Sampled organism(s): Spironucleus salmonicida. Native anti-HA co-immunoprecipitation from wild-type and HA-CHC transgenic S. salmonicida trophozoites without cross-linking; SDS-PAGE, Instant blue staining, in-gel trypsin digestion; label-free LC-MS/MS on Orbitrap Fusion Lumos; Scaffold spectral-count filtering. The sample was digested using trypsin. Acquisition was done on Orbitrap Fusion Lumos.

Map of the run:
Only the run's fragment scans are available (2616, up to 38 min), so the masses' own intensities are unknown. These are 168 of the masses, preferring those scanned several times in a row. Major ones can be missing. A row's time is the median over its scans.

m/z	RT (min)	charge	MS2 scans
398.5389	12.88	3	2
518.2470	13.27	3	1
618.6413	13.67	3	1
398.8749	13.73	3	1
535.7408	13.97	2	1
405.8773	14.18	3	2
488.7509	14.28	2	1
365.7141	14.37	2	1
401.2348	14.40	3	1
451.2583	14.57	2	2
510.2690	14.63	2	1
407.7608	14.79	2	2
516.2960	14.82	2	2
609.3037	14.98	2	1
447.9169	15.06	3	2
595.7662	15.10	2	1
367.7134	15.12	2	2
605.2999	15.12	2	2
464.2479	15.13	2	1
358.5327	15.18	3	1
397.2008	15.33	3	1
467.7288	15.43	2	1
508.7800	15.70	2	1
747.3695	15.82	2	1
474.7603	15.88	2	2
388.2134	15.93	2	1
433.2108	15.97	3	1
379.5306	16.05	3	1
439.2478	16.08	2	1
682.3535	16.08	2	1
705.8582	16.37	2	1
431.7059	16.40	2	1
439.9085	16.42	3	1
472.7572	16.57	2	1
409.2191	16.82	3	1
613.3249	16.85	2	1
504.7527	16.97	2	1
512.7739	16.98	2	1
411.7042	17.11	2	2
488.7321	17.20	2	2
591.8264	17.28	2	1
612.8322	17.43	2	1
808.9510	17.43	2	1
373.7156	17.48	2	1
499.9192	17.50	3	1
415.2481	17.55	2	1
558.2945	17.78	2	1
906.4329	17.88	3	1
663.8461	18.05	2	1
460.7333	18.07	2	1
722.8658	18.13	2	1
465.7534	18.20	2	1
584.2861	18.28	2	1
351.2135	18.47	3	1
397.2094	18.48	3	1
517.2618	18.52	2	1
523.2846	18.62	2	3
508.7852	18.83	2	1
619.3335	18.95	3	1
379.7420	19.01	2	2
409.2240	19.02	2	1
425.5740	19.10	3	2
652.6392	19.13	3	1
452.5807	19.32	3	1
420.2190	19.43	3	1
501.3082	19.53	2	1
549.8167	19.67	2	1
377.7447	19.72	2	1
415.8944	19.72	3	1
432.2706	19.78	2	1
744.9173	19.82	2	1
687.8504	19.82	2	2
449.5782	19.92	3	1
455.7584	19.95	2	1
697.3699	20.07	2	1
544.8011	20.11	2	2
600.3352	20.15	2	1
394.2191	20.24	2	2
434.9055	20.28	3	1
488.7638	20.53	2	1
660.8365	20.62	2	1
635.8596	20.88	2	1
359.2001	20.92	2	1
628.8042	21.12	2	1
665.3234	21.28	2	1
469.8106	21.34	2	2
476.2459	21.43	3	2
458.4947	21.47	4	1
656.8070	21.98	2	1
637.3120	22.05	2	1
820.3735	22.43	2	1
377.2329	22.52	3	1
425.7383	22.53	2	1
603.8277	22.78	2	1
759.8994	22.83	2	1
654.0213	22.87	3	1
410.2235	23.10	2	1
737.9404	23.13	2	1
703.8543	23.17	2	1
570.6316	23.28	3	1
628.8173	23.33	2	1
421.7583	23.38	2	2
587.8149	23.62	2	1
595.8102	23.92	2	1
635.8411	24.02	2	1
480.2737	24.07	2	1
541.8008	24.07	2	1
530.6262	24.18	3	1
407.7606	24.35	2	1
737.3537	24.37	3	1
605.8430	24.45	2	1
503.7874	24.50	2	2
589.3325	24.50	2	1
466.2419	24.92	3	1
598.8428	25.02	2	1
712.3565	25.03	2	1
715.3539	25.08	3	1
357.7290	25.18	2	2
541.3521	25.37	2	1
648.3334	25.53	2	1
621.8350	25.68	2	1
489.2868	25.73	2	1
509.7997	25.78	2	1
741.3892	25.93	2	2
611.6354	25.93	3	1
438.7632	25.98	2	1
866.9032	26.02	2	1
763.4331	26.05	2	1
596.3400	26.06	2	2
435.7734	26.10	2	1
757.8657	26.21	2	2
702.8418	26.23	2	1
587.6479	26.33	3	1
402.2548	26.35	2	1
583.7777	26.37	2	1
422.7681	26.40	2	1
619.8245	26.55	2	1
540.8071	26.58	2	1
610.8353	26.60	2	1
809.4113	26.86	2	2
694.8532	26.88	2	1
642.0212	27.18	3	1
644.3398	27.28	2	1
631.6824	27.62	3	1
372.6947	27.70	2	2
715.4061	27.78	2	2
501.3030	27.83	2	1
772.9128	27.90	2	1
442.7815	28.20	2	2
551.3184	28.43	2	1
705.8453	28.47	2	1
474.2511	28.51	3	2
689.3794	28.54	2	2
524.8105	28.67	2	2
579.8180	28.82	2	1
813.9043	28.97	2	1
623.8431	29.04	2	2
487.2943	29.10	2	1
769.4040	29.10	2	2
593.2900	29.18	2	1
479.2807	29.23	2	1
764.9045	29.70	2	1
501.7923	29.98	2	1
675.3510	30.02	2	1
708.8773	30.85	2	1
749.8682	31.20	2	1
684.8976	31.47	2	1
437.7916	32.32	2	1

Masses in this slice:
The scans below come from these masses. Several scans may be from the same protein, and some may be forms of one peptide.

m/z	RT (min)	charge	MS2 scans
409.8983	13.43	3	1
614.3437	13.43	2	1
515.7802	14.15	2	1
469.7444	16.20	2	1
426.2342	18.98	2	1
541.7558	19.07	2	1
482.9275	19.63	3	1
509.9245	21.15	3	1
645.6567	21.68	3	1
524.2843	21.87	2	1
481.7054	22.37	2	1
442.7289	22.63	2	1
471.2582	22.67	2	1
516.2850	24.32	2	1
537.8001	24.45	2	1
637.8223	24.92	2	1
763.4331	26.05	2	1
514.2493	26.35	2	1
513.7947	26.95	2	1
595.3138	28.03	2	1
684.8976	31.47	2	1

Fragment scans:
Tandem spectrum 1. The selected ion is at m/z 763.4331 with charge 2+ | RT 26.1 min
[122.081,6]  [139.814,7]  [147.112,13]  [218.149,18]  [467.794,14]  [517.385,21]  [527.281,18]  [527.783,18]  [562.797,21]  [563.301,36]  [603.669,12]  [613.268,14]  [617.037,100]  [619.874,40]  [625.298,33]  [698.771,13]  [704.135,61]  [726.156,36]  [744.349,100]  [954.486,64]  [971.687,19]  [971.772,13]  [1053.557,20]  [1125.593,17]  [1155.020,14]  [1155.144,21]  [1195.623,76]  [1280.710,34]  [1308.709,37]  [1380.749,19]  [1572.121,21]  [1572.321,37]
Best candidate: TIEREDPLVAAIAK
Assignment confidence: 0.99
Protein: Uncharacterized protein (SS50377_15504, V6LIW8)
Annotation:
[122.081,6][?]  [139.814,7][?]  [147.112,13][y1]  [218.149,18][y2]  [467.794,14][?]  [517.385,21][?]  [527.281,18][b9 2+]  [527.783,18][b9 2+ M+1]  [562.797,21][b10 2+]  [563.301,36][?]  [603.669,12][?]  [613.268,14][?]  [617.037,100][?]  [619.874,40][?]  [625.298,33][?]  [698.771,13][?]  [704.135,61][?]  [726.156,36][?]  [744.349,100][b6]  [954.486,64][b8]  [971.687,19][?]  [971.772,13][?]  [1053.557,20][b9]  [1125.593,17][?]  [1155.020,14][?]  [1155.144,21][?]  [1195.623,76][b11]  [1280.710,34][a12]  [1308.709,37][b12]  [1380.749,19][?]  [1572.121,21][?]  [1572.321,37][?]

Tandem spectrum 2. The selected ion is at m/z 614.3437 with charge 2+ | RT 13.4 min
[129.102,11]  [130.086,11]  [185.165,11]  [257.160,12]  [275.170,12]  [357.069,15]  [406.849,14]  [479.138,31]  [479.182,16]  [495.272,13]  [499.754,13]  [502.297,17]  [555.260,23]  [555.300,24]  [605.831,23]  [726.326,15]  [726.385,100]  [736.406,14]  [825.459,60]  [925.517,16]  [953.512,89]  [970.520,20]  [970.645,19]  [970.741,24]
Best candidate: LVNRQDVQQK
Assignment confidence: 0.80
Protein: ubiquitinyl hydrolase 1 (SS50377_11416, V6LV10), if the peptide is right
Annotation:
[129.102,11][y1-H2O]  [130.086,11][y1-NH3]  [185.165,11][a2]  [257.160,12][y2-H2O]  [275.170,12][y2]  [357.069,15][?]  [406.849,14][?]  [479.138,31][?]  [479.182,16][?]  [495.272,13][?]  [499.754,13][y8-NH3 2+]  [502.297,17][y4]  [555.260,23][?]  [555.300,24][?]  [605.831,23][precursor-NH3 2+]  [726.326,15][?]  [726.385,100][b6]  [736.406,14][?]  [825.459,60][b7]  [925.517,16][a8]  [953.512,89][b8]  [970.520,20][?]  [970.645,19][?]  [970.741,24][?]

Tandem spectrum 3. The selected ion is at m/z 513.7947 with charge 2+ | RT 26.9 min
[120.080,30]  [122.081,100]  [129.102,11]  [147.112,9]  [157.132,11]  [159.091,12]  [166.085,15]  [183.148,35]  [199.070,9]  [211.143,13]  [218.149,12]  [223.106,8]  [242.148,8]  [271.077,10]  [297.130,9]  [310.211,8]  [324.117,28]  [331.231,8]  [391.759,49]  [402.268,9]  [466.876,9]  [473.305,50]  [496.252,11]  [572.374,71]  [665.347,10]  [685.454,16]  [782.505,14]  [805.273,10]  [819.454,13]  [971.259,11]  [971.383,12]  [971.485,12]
Best candidate: EDPLVAAIAK
Assignment confidence: 0.99
Protein: Uncharacterized protein (SS50377_15504, V6LIW8)
Annotation:
[120.080,30][?]  [122.081,100][?]  [129.102,11][y1-H2O]  [147.112,9][y1]  [157.132,11][?]  [159.091,12][?]  [166.085,15][?]  [183.148,35][PL-CO internal]  [199.070,9][?]  [211.143,13][PL internal]  [218.149,12][y2]  [223.106,8][?]  [242.148,8][VAA internal]  [271.077,10][?]  [297.130,9][?]  [310.211,8][PLV internal]  [324.117,28][b3-H2O]  [331.231,8][y3]  [391.759,49][y8 2+]  [402.268,9][y4]  [466.876,9][?]  [473.305,50][y5]  [496.252,11][?]  [572.374,71][y6]  [665.347,10][?]  [685.454,16][y7]  [782.505,14][y8]  [805.273,10][?]  [819.454,13][?]  [971.259,11][?]  [971.383,12][?]  [971.485,12][?]

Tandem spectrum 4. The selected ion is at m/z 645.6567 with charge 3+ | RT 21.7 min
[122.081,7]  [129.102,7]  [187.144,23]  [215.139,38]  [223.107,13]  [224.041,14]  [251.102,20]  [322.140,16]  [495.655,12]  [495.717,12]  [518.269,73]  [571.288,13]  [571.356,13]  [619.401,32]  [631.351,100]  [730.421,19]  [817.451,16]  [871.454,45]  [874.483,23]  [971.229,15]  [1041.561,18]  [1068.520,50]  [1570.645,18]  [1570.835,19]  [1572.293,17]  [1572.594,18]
Best candidate: TLAVTM[Oxidation]QGENGSVLSQQR
Assignment confidence: 0.90
Protein: Uncharacterized protein (SS50377_15504, V6LIW8)
Annotation:
[122.081,7][?]  [129.102,7][?]  [187.144,23][a2]  [215.139,38][b2]  [223.107,13][?]  [224.041,14][?]  [251.102,20][?]  [322.140,16][?]  [495.655,12][?]  [495.717,12][?]  [518.269,73][y4]  [571.288,13][?]  [571.356,13][?]  [619.401,32][?]  [631.351,100][y5]  [730.421,19][y6]  [817.451,16][y7]  [871.454,45][?]  [874.483,23][y8]  [971.229,15][?]  [1041.561,18][?]  [1068.520,50][?]  [1570.645,18][?]  [1570.835,19][?]  [1572.293,17][?]  [1572.594,18][?]

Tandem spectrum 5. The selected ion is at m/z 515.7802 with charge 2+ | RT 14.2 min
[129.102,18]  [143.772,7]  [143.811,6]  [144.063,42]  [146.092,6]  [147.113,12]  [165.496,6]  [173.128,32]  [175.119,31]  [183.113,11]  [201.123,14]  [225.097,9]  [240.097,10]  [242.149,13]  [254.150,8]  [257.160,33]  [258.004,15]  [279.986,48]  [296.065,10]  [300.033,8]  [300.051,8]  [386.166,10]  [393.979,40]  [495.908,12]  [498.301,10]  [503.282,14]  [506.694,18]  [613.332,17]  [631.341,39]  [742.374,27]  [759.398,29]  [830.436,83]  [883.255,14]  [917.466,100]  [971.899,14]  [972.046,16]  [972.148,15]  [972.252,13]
Best candidate: LSAQQQEVK
Assignment confidence: 0.99
Protein: Uncharacterized protein (SS50377_12531, V6LTG7)
Annotation:
[129.102,18][y1-H2O]  [143.772,7][?]  [143.811,6][?]  [144.063,42][?]  [146.092,6][?]  [147.113,12][y1]  [165.496,6][?]  [173.128,32][a2]  [175.119,31][?]  [183.113,11][b2-H2O]  [201.123,14][b2]  [225.097,9][?]  [240.097,10][?]  [242.149,13][?]  [254.150,8][b3-H2O]  [257.160,33][?]  [258.004,15][?]  [279.986,48][?]  [296.065,10][?]  [300.033,8][?]  [300.051,8][?]  [386.166,10][QQE internal]  [393.979,40][?]  [495.908,12][?]  [498.301,10][?]  [503.282,14][y4]  [506.694,18][?]  [613.332,17][y5-H2O]  [631.341,39][y5]  [742.374,27][y6-NH3]  [759.398,29][y6]  [830.436,83][y7]  [883.255,14][?]  [917.466,100][y8]  [971.899,14][?]  [972.046,16][?]  [972.148,15][?]  [972.252,13][?]

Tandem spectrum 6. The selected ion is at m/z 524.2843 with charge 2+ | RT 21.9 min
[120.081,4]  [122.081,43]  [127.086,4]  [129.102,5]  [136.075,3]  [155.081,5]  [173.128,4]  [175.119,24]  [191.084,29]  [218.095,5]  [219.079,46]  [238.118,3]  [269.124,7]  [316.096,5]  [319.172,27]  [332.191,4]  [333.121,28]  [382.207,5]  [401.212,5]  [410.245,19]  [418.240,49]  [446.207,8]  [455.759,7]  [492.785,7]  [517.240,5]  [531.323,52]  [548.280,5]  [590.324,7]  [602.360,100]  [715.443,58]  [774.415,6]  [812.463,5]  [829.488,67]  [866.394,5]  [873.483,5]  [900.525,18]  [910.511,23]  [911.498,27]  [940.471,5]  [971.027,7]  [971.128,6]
Best candidate: M[Oxidation]ANLAIVGSR
Assignment confidence: 0.99
Protein: Alpha-1,4 glucan phosphorylase (SS50377_10547, V6LZY3)
Annotation:
[120.081,4][?]  [122.081,43][?]  [127.086,4][?]  [129.102,5][?]  [136.075,3][?]  [155.081,5][b2-CH4SO]  [173.128,4][?]  [175.119,24][y1]  [191.084,29][a2]  [218.095,5][?]  [219.079,46][b2]  [238.118,3][?]  [269.124,7][b3-CH4SO]  [316.096,5][b3-NH3]  [319.172,27][y3]  [332.191,4][?]  [333.121,28][b3]  [382.207,5][b4-CH4SO]  [401.212,5][y4-NH3]  [410.245,19][?]  [418.240,49][y4]  [446.207,8][b4]  [455.759,7][?]  [492.785,7][?]  [517.240,5][b5]  [531.323,52][y5]  [548.280,5][?]  [590.324,7][?]  [602.360,100][y6]  [715.443,58][y7]  [774.415,6][?]  [812.463,5][y8-NH3]  [829.488,67][y8]  [866.394,5][?]  [873.483,5][?]  [900.525,18][y9]  [910.511,23][?]  [911.498,27][?]  [940.471,5][?]  [971.027,7][?]  [971.128,6][?]

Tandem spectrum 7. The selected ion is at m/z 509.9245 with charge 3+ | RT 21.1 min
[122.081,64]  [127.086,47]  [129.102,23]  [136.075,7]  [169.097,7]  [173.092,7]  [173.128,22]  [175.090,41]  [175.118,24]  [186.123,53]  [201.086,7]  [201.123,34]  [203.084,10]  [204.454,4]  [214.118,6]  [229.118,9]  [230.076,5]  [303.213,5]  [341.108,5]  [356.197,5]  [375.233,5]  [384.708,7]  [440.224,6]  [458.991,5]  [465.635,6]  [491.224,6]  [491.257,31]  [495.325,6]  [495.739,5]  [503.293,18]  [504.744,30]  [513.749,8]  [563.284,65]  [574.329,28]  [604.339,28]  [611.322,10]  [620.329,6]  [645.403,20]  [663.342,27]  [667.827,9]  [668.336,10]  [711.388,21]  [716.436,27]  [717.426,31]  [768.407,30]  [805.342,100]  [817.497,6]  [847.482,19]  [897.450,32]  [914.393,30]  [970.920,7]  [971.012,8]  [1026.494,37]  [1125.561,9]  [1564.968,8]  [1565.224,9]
Best candidate: AMSLVEEGHAQSLR
Assignment confidence: 0.99
Protein: Alpha-1,4 glucan phosphorylase (SS50377_10547, V6LZY3)
Annotation:
[122.081,64][?]  [127.086,47][?]  [129.102,23][?]  [136.075,7][?]  [169.097,7][?]  [173.092,7][?]  [173.128,22][?]  [175.090,41][a2]  [175.118,24][y1]  [186.123,53][?]  [201.086,7][?]  [201.123,34][?]  [203.084,10][b2]  [204.454,4][?]  [214.118,6][?]  [229.118,9][?]  [230.076,5][?]  [303.213,5][?]  [341.108,5][?]  [356.197,5][y6 2+]  [375.233,5][y3]  [384.708,7][y7 2+]  [440.224,6][y8-H2O 2+]  [458.991,5][?]  [465.635,6][?]  [491.224,6][?]  [491.257,31][?]  [495.325,6][?]  [495.739,5][?]  [503.293,18][y4]  [504.744,30][y9-H2O 2+]  [513.749,8][y9 2+]  [563.284,65][y10 2+]  [574.329,28][y5]  [604.339,28][?]  [611.322,10][?]  [620.329,6][?]  [645.403,20][?]  [663.342,27][y12 2+]  [667.827,9][?]  [668.336,10][?]  [711.388,21][y6]  [716.436,27][?]  [717.426,31][?]  [768.407,30][y7]  [805.342,100][?]  [817.497,6][?]  [847.482,19][?]  [897.450,32][y8]  [914.393,30][?]  [970.920,7][?]  [971.012,8][?]  [1026.494,37][y9]  [1125.561,9][y10]  [1564.968,8][?]  [1565.224,9][?]

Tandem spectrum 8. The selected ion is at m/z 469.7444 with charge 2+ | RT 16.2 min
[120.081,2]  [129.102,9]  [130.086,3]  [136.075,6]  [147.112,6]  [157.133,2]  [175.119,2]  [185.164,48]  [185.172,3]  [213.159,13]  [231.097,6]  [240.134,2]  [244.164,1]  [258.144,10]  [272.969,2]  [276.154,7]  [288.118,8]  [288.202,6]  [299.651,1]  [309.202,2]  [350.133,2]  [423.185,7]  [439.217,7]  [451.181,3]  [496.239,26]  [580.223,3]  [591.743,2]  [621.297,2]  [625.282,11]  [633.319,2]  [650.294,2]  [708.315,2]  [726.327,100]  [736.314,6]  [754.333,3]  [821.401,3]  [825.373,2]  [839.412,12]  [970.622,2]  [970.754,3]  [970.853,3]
Best candidate: VITEGYEK
Assignment confidence: 0.99
Protein: TCP-1 chaperonin subunit zeta (SS50377_10827, V6LZ13)
Annotation:
[120.081,2][?]  [129.102,9][y1-H2O]  [130.086,3][y1-NH3]  [136.075,6][imm. Y]  [147.112,6][y1]  [157.133,2][?]  [175.119,2][?]  [185.164,48][a2]  [185.172,3][?]  [213.159,13][b2]  [231.097,6][TE internal]  [240.134,2][?]  [244.164,1][?]  [258.144,10][y2-H2O]  [272.969,2][?]  [276.154,7][y2]  [288.118,8][TEG internal]  [288.202,6][?]  [299.651,1][?]  [309.202,2][?]  [350.133,2][EGY internal]  [423.185,7][?]  [439.217,7][y3]  [451.181,3][TEGY internal]  [496.239,26][y4]  [580.223,3][?]  [591.743,2][?]  [621.297,2][?]  [625.282,11][y5]  [633.319,2][?]  [650.294,2][?]  [708.315,2][y6-H2O]  [726.327,100][y6]  [736.314,6][?]  [754.333,3][?]  [821.401,3][y7-H2O]  [825.373,2][?]  [839.412,12][y7]  [970.622,2][?]  [970.754,3][?]  [970.853,3][?]

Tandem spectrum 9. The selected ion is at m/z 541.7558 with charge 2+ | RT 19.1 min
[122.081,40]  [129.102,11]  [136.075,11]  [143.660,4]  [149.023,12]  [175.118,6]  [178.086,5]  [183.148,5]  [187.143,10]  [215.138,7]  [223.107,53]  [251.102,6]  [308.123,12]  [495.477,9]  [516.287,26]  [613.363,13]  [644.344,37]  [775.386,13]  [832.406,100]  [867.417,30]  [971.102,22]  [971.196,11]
Best candidate: SYGMQLNNR
Assignment confidence: 0.99
Protein: TOG domain-containing protein (SS50377_15017, V6LKV5)
Annotation:
[122.081,40][?]  [129.102,11][?]  [136.075,11][imm. Y]  [143.660,4][?]  [149.023,12][?]  [175.118,6][y1]  [178.086,5][?]  [183.148,5][?]  [187.143,10][?]  [215.138,7][?]  [223.107,53][a2]  [251.102,6][b2]  [308.123,12][b3]  [495.477,9][?]  [516.287,26][y4]  [613.363,13][?]  [644.344,37][y5]  [775.386,13][y6]  [832.406,100][y7]  [867.417,30][?]  [971.102,22][?]  [971.196,11][?]

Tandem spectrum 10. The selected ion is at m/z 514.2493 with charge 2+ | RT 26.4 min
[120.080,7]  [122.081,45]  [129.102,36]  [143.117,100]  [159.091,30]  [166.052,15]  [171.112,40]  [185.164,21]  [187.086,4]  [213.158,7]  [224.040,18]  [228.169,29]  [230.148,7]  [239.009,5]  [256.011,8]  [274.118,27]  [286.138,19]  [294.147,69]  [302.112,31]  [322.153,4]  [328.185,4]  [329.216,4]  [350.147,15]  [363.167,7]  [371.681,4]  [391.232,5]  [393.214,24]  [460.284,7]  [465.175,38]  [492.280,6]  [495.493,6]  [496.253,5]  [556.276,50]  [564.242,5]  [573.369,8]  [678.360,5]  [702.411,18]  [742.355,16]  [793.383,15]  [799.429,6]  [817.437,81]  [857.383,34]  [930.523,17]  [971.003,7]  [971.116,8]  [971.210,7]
Best candidate: GLDWYVKM[Oxidation]
Assignment confidence: 0.99
Protein: Rubrerythrin 2 (SS50377_11802, K7RUL0)
Annotation:
[120.080,7][?]  [122.081,45][?]  [129.102,36][?]  [143.117,100][a2]  [159.091,30][imm. W]  [166.052,15][y1]  [171.112,40][b2]  [185.164,21][?]  [187.086,4][?]  [213.158,7][?]  [224.040,18][?]  [228.169,29][VK internal]  [230.148,7][y2-CH4SO]  [239.009,5][?]  [256.011,8][?]  [274.118,27][DW-CO internal]  [286.138,19][b3]  [294.147,69][y2]  [302.112,31][DW internal]  [322.153,4][WY-CO internal]  [328.185,4][?]  [329.216,4][y3-CH4SO]  [350.147,15][WY internal]  [363.167,7][y5-NH3 2+]  [371.681,4][y5 2+]  [391.232,5][YVK internal]  [393.214,24][y3]  [460.284,7][?]  [465.175,38][DWY internal]  [492.280,6][y4-CH4SO]  [495.493,6][?]  [496.253,5][?]  [556.276,50][y4]  [564.242,5][DWYV internal]  [573.369,8][?]  [678.360,5][y5-CH4SO]  [702.411,18][?]  [742.355,16][y5]  [793.383,15][y6-CH4SO]  [799.429,6][?]  [817.437,81][?]  [857.383,34][y6]  [930.523,17][?]  [971.003,7][?]  [971.116,8][?]  [971.210,7][?]

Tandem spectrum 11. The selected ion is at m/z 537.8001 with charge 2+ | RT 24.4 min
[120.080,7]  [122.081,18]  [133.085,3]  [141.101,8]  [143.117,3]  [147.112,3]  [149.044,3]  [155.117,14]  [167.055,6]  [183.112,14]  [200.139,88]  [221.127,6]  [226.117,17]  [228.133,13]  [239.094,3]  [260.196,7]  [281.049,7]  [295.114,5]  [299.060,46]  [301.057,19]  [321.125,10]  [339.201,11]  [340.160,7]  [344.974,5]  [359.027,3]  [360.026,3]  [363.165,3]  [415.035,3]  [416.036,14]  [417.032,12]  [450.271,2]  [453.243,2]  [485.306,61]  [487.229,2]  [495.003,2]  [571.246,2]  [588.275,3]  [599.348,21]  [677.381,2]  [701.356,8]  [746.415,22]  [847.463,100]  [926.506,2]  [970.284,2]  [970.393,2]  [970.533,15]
Best candidate: NITFNPQIK
Assignment confidence: 0.99
Protein: Uncharacterized protein (SS50377_21084, A0A9P8S279)
Annotation:
[120.080,7][imm. F]  [122.081,18][?]  [133.085,3][?]  [141.101,8][?]  [143.117,3][?]  [147.112,3][y1]  [149.044,3][?]  [155.117,14][?]  [167.055,6][?]  [183.112,14][?]  [200.139,88][a2]  [221.127,6][?]  [226.117,17][PQ internal]  [228.133,13][b2]  [239.094,3][?]  [260.196,7][y2]  [281.049,7][?]  [295.114,5][?]  [299.060,46][?]  [301.057,19][?]  [321.125,10][?]  [339.201,11][PQI internal]  [340.160,7][NPQ internal]  [344.974,5][?]  [359.027,3][?]  [360.026,3][?]  [363.165,3][TFN internal]  [415.035,3][?]  [416.036,14][?]  [417.032,12][?]  [450.271,2][?]  [453.243,2][NPQI internal]  [485.306,61][y4]  [487.229,2][FNPQ internal]  [495.003,2][?]  [571.246,2][?]  [588.275,3][?]  [599.348,21][y5]  [677.381,2][?]  [701.356,8][?]  [746.415,22][y6]  [847.463,100][y7]  [926.506,2][?]  [970.284,2][?]  [970.393,2][?]  [970.533,15][?]

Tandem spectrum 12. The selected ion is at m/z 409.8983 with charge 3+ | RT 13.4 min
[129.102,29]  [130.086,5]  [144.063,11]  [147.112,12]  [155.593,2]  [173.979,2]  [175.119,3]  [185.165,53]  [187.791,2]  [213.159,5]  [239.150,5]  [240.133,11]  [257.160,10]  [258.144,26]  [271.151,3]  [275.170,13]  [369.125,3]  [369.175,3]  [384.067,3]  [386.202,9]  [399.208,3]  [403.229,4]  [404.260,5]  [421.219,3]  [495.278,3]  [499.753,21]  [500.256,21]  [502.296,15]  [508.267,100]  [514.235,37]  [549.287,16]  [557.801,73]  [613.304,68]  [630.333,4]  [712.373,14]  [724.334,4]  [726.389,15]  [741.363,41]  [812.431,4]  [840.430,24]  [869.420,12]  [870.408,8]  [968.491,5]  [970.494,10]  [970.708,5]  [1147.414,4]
Best candidate: LVNRQDVQQK
Assignment confidence: 0.98
Protein: ubiquitinyl hydrolase 1 (SS50377_11416, V6LV10)
Annotation:
[129.102,29][y1-H2O]  [130.086,5][y1-NH3]  [144.063,11][?]  [147.112,12][y1]  [155.593,2][?]  [173.979,2][?]  [175.119,3][?]  [185.165,53][a2]  [187.791,2][?]  [213.159,5][b2]  [239.150,5][?]  [240.133,11][?]  [257.160,10][y2-H2O]  [258.144,26][y2-NH3]  [271.151,3][NR internal]  [275.170,13][y2]  [369.125,3][?]  [369.175,3][?]  [384.067,3][?]  [386.202,9][y3-NH3]  [399.208,3][NRQ internal]  [403.229,4][y3]  [404.260,5][?]  [421.219,3][?]  [495.278,3][?]  [499.753,21][y8-NH3 2+]  [500.256,21][y8-NH3 2+ M+1]  [502.296,15][y4]  [508.267,100][y8 2+]  [514.235,37][NRQD internal]  [549.287,16][y9-NH3 2+]  [557.801,73][y9 2+]  [613.304,68][?]  [630.333,4][?]  [712.373,14][?]  [724.334,4][?]  [726.389,15][b6]  [741.363,41][?]  [812.431,4][?]  [840.430,24][?]  [869.420,12][?]  [870.408,8][?]  [968.491,5][?]  [970.494,10][?]  [970.708,5][?]  [1147.414,4][?]

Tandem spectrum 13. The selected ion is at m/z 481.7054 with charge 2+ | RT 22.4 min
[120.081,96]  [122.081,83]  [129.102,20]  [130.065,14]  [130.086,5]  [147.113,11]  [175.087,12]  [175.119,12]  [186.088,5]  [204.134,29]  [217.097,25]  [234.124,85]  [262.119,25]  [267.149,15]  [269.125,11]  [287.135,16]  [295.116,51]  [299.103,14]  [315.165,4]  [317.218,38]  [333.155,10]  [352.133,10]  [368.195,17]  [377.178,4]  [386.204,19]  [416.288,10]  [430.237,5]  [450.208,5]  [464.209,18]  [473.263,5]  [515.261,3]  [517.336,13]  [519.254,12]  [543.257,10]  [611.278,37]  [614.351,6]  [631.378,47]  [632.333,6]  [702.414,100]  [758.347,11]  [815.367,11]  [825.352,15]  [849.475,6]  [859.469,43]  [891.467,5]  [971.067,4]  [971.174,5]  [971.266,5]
Best candidate: M[Oxidation]GFFSSDR
Assignment confidence: 0.99
Protein: Alpha-1,4 glucan phosphorylase (SS50377_10547, V6LZY3)
Annotation:
[120.081,96][imm. F]  [122.081,83][?]  [129.102,20][?]  [130.065,14][?]  [130.086,5][?]  [147.113,11][?]  [175.087,12][?]  [175.119,12][y1]  [186.088,5][?]  [204.134,29][?]  [217.097,25][?]  [234.124,85][?]  [262.119,25][?]  [267.149,15][?]  [269.125,11][?]  [287.135,16][?]  [295.116,51][?]  [299.103,14][?]  [315.165,4][?]  [317.218,38][?]  [333.155,10][?]  [352.133,10][b3]  [368.195,17][?]  [377.178,4][y3]  [386.204,19][?]  [416.288,10][?]  [430.237,5][?]  [450.208,5][?]  [464.209,18][y4]  [473.263,5][?]  [515.261,3][?]  [517.336,13][?]  [519.254,12][?]  [543.257,10][?]  [611.278,37][y5]  [614.351,6][?]  [631.378,47][?]  [632.333,6][?]  [702.414,100][?]  [758.347,11][y6]  [815.367,11][y7]  [825.352,15][?]  [849.475,6][?]  [859.469,43][?]  [891.467,5][?]  [971.067,4][?]  [971.174,5][?]  [971.266,5][?]
Probable second peptide in the scan: NFANTVIGK (2+), giving 147.113 (y1); 204.134 (y2); 262.119 (b2); 317.218 (y3); 333.155 (b3); 416.288 (y4); 517.336 (y5); 631.378 (y6); 702.414 (y7)

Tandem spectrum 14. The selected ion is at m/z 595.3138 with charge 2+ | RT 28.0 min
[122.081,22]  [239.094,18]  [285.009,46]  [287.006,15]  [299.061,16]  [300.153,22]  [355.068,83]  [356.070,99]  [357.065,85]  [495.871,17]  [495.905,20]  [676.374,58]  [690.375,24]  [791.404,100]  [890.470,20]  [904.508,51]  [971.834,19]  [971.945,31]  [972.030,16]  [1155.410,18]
Best candidate: ADLVDSPIGFR
Assignment confidence: 0.90
Protein: ubiquitinyl hydrolase 1 (SS50377_11416, V6LV10)
Annotation:
[122.081,22][?]  [239.094,18][?]  [285.009,46][?]  [287.006,15][?]  [299.061,16][?]  [300.153,22][b3]  [355.068,83][?]  [356.070,99][?]  [357.065,85][?]  [495.871,17][?]  [495.905,20][?]  [676.374,58][y6]  [690.375,24][?]  [791.404,100][y7]  [890.470,20][y8]  [904.508,51][?]  [971.834,19][?]  [971.945,31][?]  [972.030,16][?]  [1155.410,18][?]

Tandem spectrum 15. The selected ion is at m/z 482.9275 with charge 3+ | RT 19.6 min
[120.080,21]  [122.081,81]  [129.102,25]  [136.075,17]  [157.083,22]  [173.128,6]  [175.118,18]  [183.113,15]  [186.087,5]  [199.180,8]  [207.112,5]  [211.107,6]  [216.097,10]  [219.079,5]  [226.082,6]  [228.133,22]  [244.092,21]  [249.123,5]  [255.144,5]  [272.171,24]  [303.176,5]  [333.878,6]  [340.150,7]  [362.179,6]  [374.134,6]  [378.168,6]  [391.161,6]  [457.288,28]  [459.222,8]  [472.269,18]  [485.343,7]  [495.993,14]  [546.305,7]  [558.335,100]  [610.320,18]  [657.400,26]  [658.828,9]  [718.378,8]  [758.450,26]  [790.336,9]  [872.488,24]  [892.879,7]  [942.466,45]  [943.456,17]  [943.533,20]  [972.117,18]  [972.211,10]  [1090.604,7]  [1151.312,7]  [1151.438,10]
Best candidate: LNEFANTVTGKPR
Assignment confidence: 0.99
Protein: TCP-1 chaperonin subunit zeta (SS50377_10827, V6LZ13)
Annotation:
[120.080,21][imm. F]  [122.081,81][?]  [129.102,25][?]  [136.075,17][?]  [157.083,22][?]  [173.128,6][?]  [175.118,18][y1]  [183.113,15][?]  [186.087,5][AN internal]  [199.180,8][?]  [207.112,5][?]  [211.107,6][b2-NH3]  [216.097,10][NT internal]  [219.079,5][?]  [226.082,6][NE-H2O internal]  [228.133,22][b2]  [244.092,21][NE internal]  [249.123,5][?]  [255.144,5][y2-NH3]  [272.171,24][y2]  [303.176,5][?]  [333.878,6][?]  [340.150,7][b3-NH3]  [362.179,6][?]  [374.134,6][?]  [378.168,6][?]  [391.161,6][NEF internal]  [457.288,28][y4]  [459.222,8][?]  [472.269,18][y9 2+]  [485.343,7][?]  [495.993,14][?]  [546.305,7][?]  [558.335,100][y5]  [610.320,18][y11 2+]  [657.400,26][y6]  [658.828,9][y12-NH3 2+]  [718.378,8][?]  [758.450,26][y7]  [790.336,9][?]  [872.488,24][y8]  [892.879,7][?]  [942.466,45][?]  [943.456,17][?]  [943.533,20][y9]  [972.117,18][?]  [972.211,10][?]  [1090.604,7][y10]  [1151.312,7][?]  [1151.438,10][?]

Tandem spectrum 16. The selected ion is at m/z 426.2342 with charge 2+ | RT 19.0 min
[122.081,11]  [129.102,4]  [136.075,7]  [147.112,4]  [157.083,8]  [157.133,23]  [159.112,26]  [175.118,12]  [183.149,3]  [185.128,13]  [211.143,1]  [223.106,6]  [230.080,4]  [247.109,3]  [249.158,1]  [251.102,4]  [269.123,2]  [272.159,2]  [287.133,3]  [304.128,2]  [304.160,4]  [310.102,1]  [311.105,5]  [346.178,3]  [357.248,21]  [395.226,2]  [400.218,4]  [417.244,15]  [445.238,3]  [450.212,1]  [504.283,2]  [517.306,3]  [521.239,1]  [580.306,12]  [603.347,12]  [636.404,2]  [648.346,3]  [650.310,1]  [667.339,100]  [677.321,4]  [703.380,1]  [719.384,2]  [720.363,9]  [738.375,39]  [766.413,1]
Best candidate: LASYIER
Assignment confidence: 0.99
Protein: Alpha-1,4 glucan phosphorylase (SS50377_10547, V6LZY3)
Annotation:
[122.081,11][?]  [129.102,4][?]  [136.075,7][imm. Y]  [147.112,4][?]  [157.083,8][?]  [157.133,23][a2]  [159.112,26][?]  [175.118,12][y1]  [183.149,3][?]  [185.128,13][b2]  [211.143,1][?]  [223.106,6][SY-CO internal]  [230.080,4][?]  [247.109,3][?]  [249.158,1][?]  [251.102,4][SY internal]  [269.123,2][?]  [272.159,2][b3]  [287.133,3][y2-NH3]  [304.128,2][?]  [304.160,4][y2]  [310.102,1][?]  [311.105,5][?]  [346.178,3][?]  [357.248,21][?]  [395.226,2][?]  [400.218,4][y3-NH3]  [417.244,15][y3]  [445.238,3][?]  [450.212,1][?]  [504.283,2][?]  [517.306,3][?]  [521.239,1][?]  [580.306,12][y4]  [603.347,12][?]  [636.404,2][?]  [648.346,3][?]  [650.310,1][y5-NH3]  [667.339,100][y5]  [677.321,4][?]  [703.380,1][?]  [719.384,2][?]  [720.363,9][y6-H2O]  [738.375,39][y6]  [766.413,1][?]

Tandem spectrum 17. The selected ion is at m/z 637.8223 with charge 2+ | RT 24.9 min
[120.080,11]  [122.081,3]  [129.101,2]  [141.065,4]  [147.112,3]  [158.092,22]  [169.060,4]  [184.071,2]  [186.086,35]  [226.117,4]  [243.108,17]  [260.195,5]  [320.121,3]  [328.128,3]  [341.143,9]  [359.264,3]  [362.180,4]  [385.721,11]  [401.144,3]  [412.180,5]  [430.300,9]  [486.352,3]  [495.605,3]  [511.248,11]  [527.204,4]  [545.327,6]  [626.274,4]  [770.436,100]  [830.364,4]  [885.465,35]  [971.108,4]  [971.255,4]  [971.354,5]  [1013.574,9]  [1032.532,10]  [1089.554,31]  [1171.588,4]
Best candidate: NAGFDPQDAVLK
Assignment confidence: 0.99
Protein: TCP-1 chaperonin subunit zeta (SS50377_10827, V6LZ13)
Annotation:
[120.080,11][imm. F]  [122.081,3][?]  [129.101,2][y1-H2O]  [141.065,4][?]  [147.112,3][y1]  [158.092,22][a2]  [169.060,4][b2-NH3]  [184.071,2][?]  [186.086,35][b2]  [226.117,4][PQ internal]  [243.108,17][b3]  [260.195,5][y2]  [320.121,3][GFD internal]  [328.128,3][?]  [341.143,9][DPQ internal]  [359.264,3][y3]  [362.180,4][?]  [385.721,11][y7 2+]  [401.144,3][?]  [412.180,5][PQDA internal]  [430.300,9][y4]  [486.352,3][?]  [495.605,3][?]  [511.248,11][PQDAV internal]  [527.204,4][?]  [545.327,6][y5]  [626.274,4][?]  [770.436,100][y7]  [830.364,4][?]  [885.465,35][y8]  [971.108,4][?]  [971.255,4][?]  [971.354,5][?]  [1013.574,9][?]  [1032.532,10][y9]  [1089.554,31][y10]  [1171.588,4][?]

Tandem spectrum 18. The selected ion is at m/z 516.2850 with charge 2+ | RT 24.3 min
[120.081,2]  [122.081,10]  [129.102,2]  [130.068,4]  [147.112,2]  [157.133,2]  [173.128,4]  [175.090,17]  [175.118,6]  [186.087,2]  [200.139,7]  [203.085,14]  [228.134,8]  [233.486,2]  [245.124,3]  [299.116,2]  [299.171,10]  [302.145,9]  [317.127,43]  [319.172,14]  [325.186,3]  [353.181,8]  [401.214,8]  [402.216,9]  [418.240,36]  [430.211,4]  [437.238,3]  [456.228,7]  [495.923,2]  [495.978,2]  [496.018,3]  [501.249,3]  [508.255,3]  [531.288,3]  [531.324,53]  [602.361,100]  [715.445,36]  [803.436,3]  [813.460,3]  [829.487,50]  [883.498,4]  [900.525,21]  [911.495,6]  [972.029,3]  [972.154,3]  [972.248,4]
Against scan 6, this peptide measures about 16.00 Da lighter. The peaks in common include scan 6's y1, y3, y4, y5, y6, y7, y8 and y9. Moved by the same mass: scan 6's b2 to 203.085, b3 to 317.127, b4 to 430.211, b5 to 501.249.
Best candidate: MANLAIVGSR
Assignment confidence: 0.99
Protein: Alpha-1,4 glucan phosphorylase (SS50377_10547, V6LZY3)
Annotation:
[120.081,2][?]  [122.081,10][?]  [129.102,2][?]  [130.068,4][?]  [147.112,2][?]  [157.133,2][?]  [173.128,4][?]  [175.090,17][a2]  [175.118,6][y1]  [186.087,2][AN internal]  [200.139,7][NL-CO internal]  [203.085,14][b2]  [228.134,8][NL internal]  [233.486,2][?]  [245.124,3][y2-NH3]  [299.116,2][b3-H2O]  [299.171,10][ANL internal]  [302.145,9][y3-NH3]  [317.127,43][b3]  [319.172,14][y3]  [325.186,3][?]  [353.181,8][?]  [401.214,8][y4-NH3]  [402.216,9][a4]  [418.240,36][y4]  [430.211,4][b4]  [437.238,3][?]  [456.228,7][?]  [495.923,2][?]  [495.978,2][?]  [496.018,3][?]  [501.249,3][b5]  [508.255,3][?]  [531.288,3][?]  [531.324,53][y5]  [602.361,100][y6]  [715.445,36][y7]  [803.436,3][?]  [813.460,3][?]  [829.487,50][y8]  [883.498,4][y9-NH3]  [900.525,21][y9]  [911.495,6][?]  [972.029,3][?]  [972.154,3][?]  [972.248,4][?]

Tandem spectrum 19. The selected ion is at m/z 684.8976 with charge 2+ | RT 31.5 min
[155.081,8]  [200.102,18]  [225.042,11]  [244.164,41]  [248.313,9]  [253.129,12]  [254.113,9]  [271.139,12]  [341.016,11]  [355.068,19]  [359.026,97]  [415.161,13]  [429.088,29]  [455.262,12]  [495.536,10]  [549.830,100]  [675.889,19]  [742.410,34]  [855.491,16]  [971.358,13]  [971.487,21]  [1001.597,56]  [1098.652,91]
Best candidate: QAAPPFISTVLPK
Assignment confidence: 0.90
Protein: Uncharacterized protein (SS50377_21084, A0A9P8S279)
Annotation:
[155.081,8][?]  [200.102,18][b2]  [225.042,11][?]  [244.164,41][y2]  [248.313,9][?]  [253.129,12][b3-H2O]  [254.113,9][b3-NH3]  [271.139,12][b3]  [341.016,11][?]  [355.068,19][?]  [359.026,97][?]  [415.161,13][?]  [429.088,29][?]  [455.262,12][PPFI internal]  [495.536,10][?]  [549.830,100][y10 2+]  [675.889,19][precursor-H2O 2+]  [742.410,34][?]  [855.491,16][?]  [971.358,13][?]  [971.487,21][?]  [1001.597,56][y9]  [1098.652,91][y10]

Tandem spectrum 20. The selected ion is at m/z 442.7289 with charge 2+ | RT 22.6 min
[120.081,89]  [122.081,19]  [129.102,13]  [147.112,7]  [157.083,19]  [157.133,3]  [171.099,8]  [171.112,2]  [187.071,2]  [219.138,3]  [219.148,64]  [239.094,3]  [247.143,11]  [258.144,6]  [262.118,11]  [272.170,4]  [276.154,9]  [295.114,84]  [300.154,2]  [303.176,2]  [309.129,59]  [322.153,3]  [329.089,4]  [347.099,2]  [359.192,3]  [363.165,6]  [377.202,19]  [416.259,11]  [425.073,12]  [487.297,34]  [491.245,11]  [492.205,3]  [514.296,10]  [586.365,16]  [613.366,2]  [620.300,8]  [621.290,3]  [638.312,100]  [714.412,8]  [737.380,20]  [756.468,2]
Best candidate: FVFNTEK
Assignment confidence: 0.99
Protein: Uncharacterized protein (SS50377_10912, V6LW11)
Annotation:
[120.081,89][imm. F]  [122.081,19][?]  [129.102,13][y1-H2O]  [147.112,7][y1]  [157.083,19][?]  [157.133,3][?]  [171.099,8][?]  [171.112,2][?]  [187.071,2][?]  [219.138,3][?]  [219.148,64][a2]  [239.094,3][?]  [247.143,11][b2]  [258.144,6][y2-H2O]  [262.118,11][FN internal]  [272.170,4][?]  [276.154,9][y2]  [295.114,84][?]  [300.154,2][?]  [303.176,2][?]  [309.129,59][?]  [322.153,3][?]  [329.089,4][?]  [347.099,2][?]  [359.192,3][y3-H2O]  [363.165,6][FNT internal]  [377.202,19][y3]  [416.259,11][?]  [425.073,12][?]  [487.297,34][?]  [491.245,11][y4]  [492.205,3][FNTE internal]  [514.296,10][?]  [586.365,16][?]  [613.366,2][?]  [620.300,8][y5-H2O]  [621.290,3][y5-NH3]  [638.312,100][y5]  [714.412,8][?]  [737.380,20][y6]  [756.468,2][?]

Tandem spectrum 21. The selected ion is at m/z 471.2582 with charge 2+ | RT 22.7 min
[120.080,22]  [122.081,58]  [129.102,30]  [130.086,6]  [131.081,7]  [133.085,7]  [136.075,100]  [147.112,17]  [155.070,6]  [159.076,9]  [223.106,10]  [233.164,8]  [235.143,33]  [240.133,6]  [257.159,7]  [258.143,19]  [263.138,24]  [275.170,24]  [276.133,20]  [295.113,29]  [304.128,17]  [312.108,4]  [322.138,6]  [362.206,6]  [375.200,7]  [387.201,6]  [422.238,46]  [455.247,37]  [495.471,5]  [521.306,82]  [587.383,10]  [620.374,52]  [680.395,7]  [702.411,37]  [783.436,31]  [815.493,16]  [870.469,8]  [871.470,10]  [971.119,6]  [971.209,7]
Best candidate: ASYVVFQK
Assignment confidence: 0.99
Protein: Uncharacterized protein (SS50377_15504, V6LIW8)
Annotation:
[120.080,22][imm. F]  [122.081,58][?]  [129.102,30][y1-H2O]  [130.086,6][y1-NH3]  [131.081,7][a2]  [133.085,7][?]  [136.075,100][imm. Y]  [147.112,17][y1]  [155.070,6][?]  [159.076,9][b2]  [223.106,10][?]  [233.164,8][?]  [235.143,33][YV-CO internal]  [240.133,6][?]  [257.159,7][y2-H2O]  [258.143,19][y2-NH3]  [263.138,24][YV internal]  [275.170,24][y2]  [276.133,20][FQ internal]  [295.113,29][?]  [304.128,17][b3-H2O]  [312.108,4][?]  [322.138,6][b3]  [362.206,6][YVV internal]  [375.200,7][VFQ internal]  [387.201,6][?]  [422.238,46][y3]  [455.247,37][?]  [495.471,5][?]  [521.306,82][y4]  [587.383,10][?]  [620.374,52][y5]  [680.395,7][?]  [702.411,37][?]  [783.436,31][y6]  [815.493,16][?]  [870.469,8][y7]  [871.470,10][?]  [971.119,6][?]  [971.209,7][?]

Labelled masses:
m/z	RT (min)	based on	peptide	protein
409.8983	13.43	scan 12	LVNRQDVQQK	ubiquitinyl hydrolase 1 (V6LV10)
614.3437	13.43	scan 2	LVNRQDVQQK (uncertain)	ubiquitinyl hydrolase 1 (V6LV10), if the peptide is right
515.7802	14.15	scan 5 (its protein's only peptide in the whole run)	LSAQQQEVK	Uncharacterized protein (V6LTG7) (rests on one peptide)
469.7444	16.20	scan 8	VITEGYEK	TCP-1 chaperonin subunit zeta (V6LZ13)
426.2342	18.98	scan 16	LASYIER	Alpha-1,4 glucan phosphorylase (V6LZY3)
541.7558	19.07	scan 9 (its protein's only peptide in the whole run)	SYGMQLNNR	TOG domain-containing protein (V6LKV5) (rests on one peptide)
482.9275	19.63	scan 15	LNEFANTVTGKPR	TCP-1 chaperonin subunit zeta (V6LZ13)
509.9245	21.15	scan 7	AMSLVEEGHAQSLR	Alpha-1,4 glucan phosphorylase (V6LZY3)
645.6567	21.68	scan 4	TLAVTM[Oxidation]QGENGSVLSQQR	Uncharacterized protein (V6LIW8)
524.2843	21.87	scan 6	M[Oxidation]ANLAIVGSR	Alpha-1,4 glucan phosphorylase (V6LZY3)
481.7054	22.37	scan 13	M[Oxidation]GFFSSDR	Alpha-1,4 glucan phosphorylase (V6LZY3)
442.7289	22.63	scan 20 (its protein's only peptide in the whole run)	FVFNTEK	Uncharacterized protein (V6LW11) (rests on one peptide)
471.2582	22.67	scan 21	ASYVVFQK	Uncharacterized protein (V6LIW8)
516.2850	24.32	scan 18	MANLAIVGSR	Alpha-1,4 glucan phosphorylase (V6LZY3)
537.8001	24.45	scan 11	NITFNPQIK	Uncharacterized protein (A0A9P8S279)
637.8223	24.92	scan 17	NAGFDPQDAVLK	TCP-1 chaperonin subunit zeta (V6LZ13)
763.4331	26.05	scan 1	TIEREDPLVAAIAK	Uncharacterized protein (V6LIW8)
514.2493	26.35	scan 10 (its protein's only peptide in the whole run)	GLDWYVKM[Oxidation]	Rubrerythrin 2 (K7RUL0) (rests on one peptide)
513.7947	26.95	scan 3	EDPLVAAIAK	Uncharacterized protein (V6LIW8)
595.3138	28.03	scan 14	ADLVDSPIGFR	ubiquitinyl hydrolase 1 (V6LV10)
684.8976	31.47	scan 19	QAAPPFISTVLPK	Uncharacterized protein (A0A9P8S279)

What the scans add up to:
- Scans 1, 3, 4 and 21: 4 peptides of Uncharacterized protein (SS50377_15504, V6LIW8). These scans cover residues 154-167, 259-266 and 547-564 of its 652 residues.
- Scans 6, 7, 13, 16 and 18: 4 peptides of Alpha-1,4 glucan phosphorylase (SS50377_10547, V6LZY3). These scans cover residues 448-471, 574-580 and 844-851 of its 873 residues.
- Scans 8, 15 and 17: 3 peptides of TCP-1 chaperonin subunit zeta (SS50377_10827, V6LZ13). These scans cover residues 118-125, 425-437 and 457-468 of its 541 residues.
- Scans 11 and 19: 2 peptides of Uncharacterized protein (SS50377_21084, A0A9P8S279). These scans cover residues 40-48 and 505-517 of its 772 residues.
- Scans 12 and 14: 2 peptides of ubiquitinyl hydrolase 1 (SS50377_11416, V6LV10). These scans cover residues 431-441 and 507-516 of its 641 residues. Scan 2 may belong here too.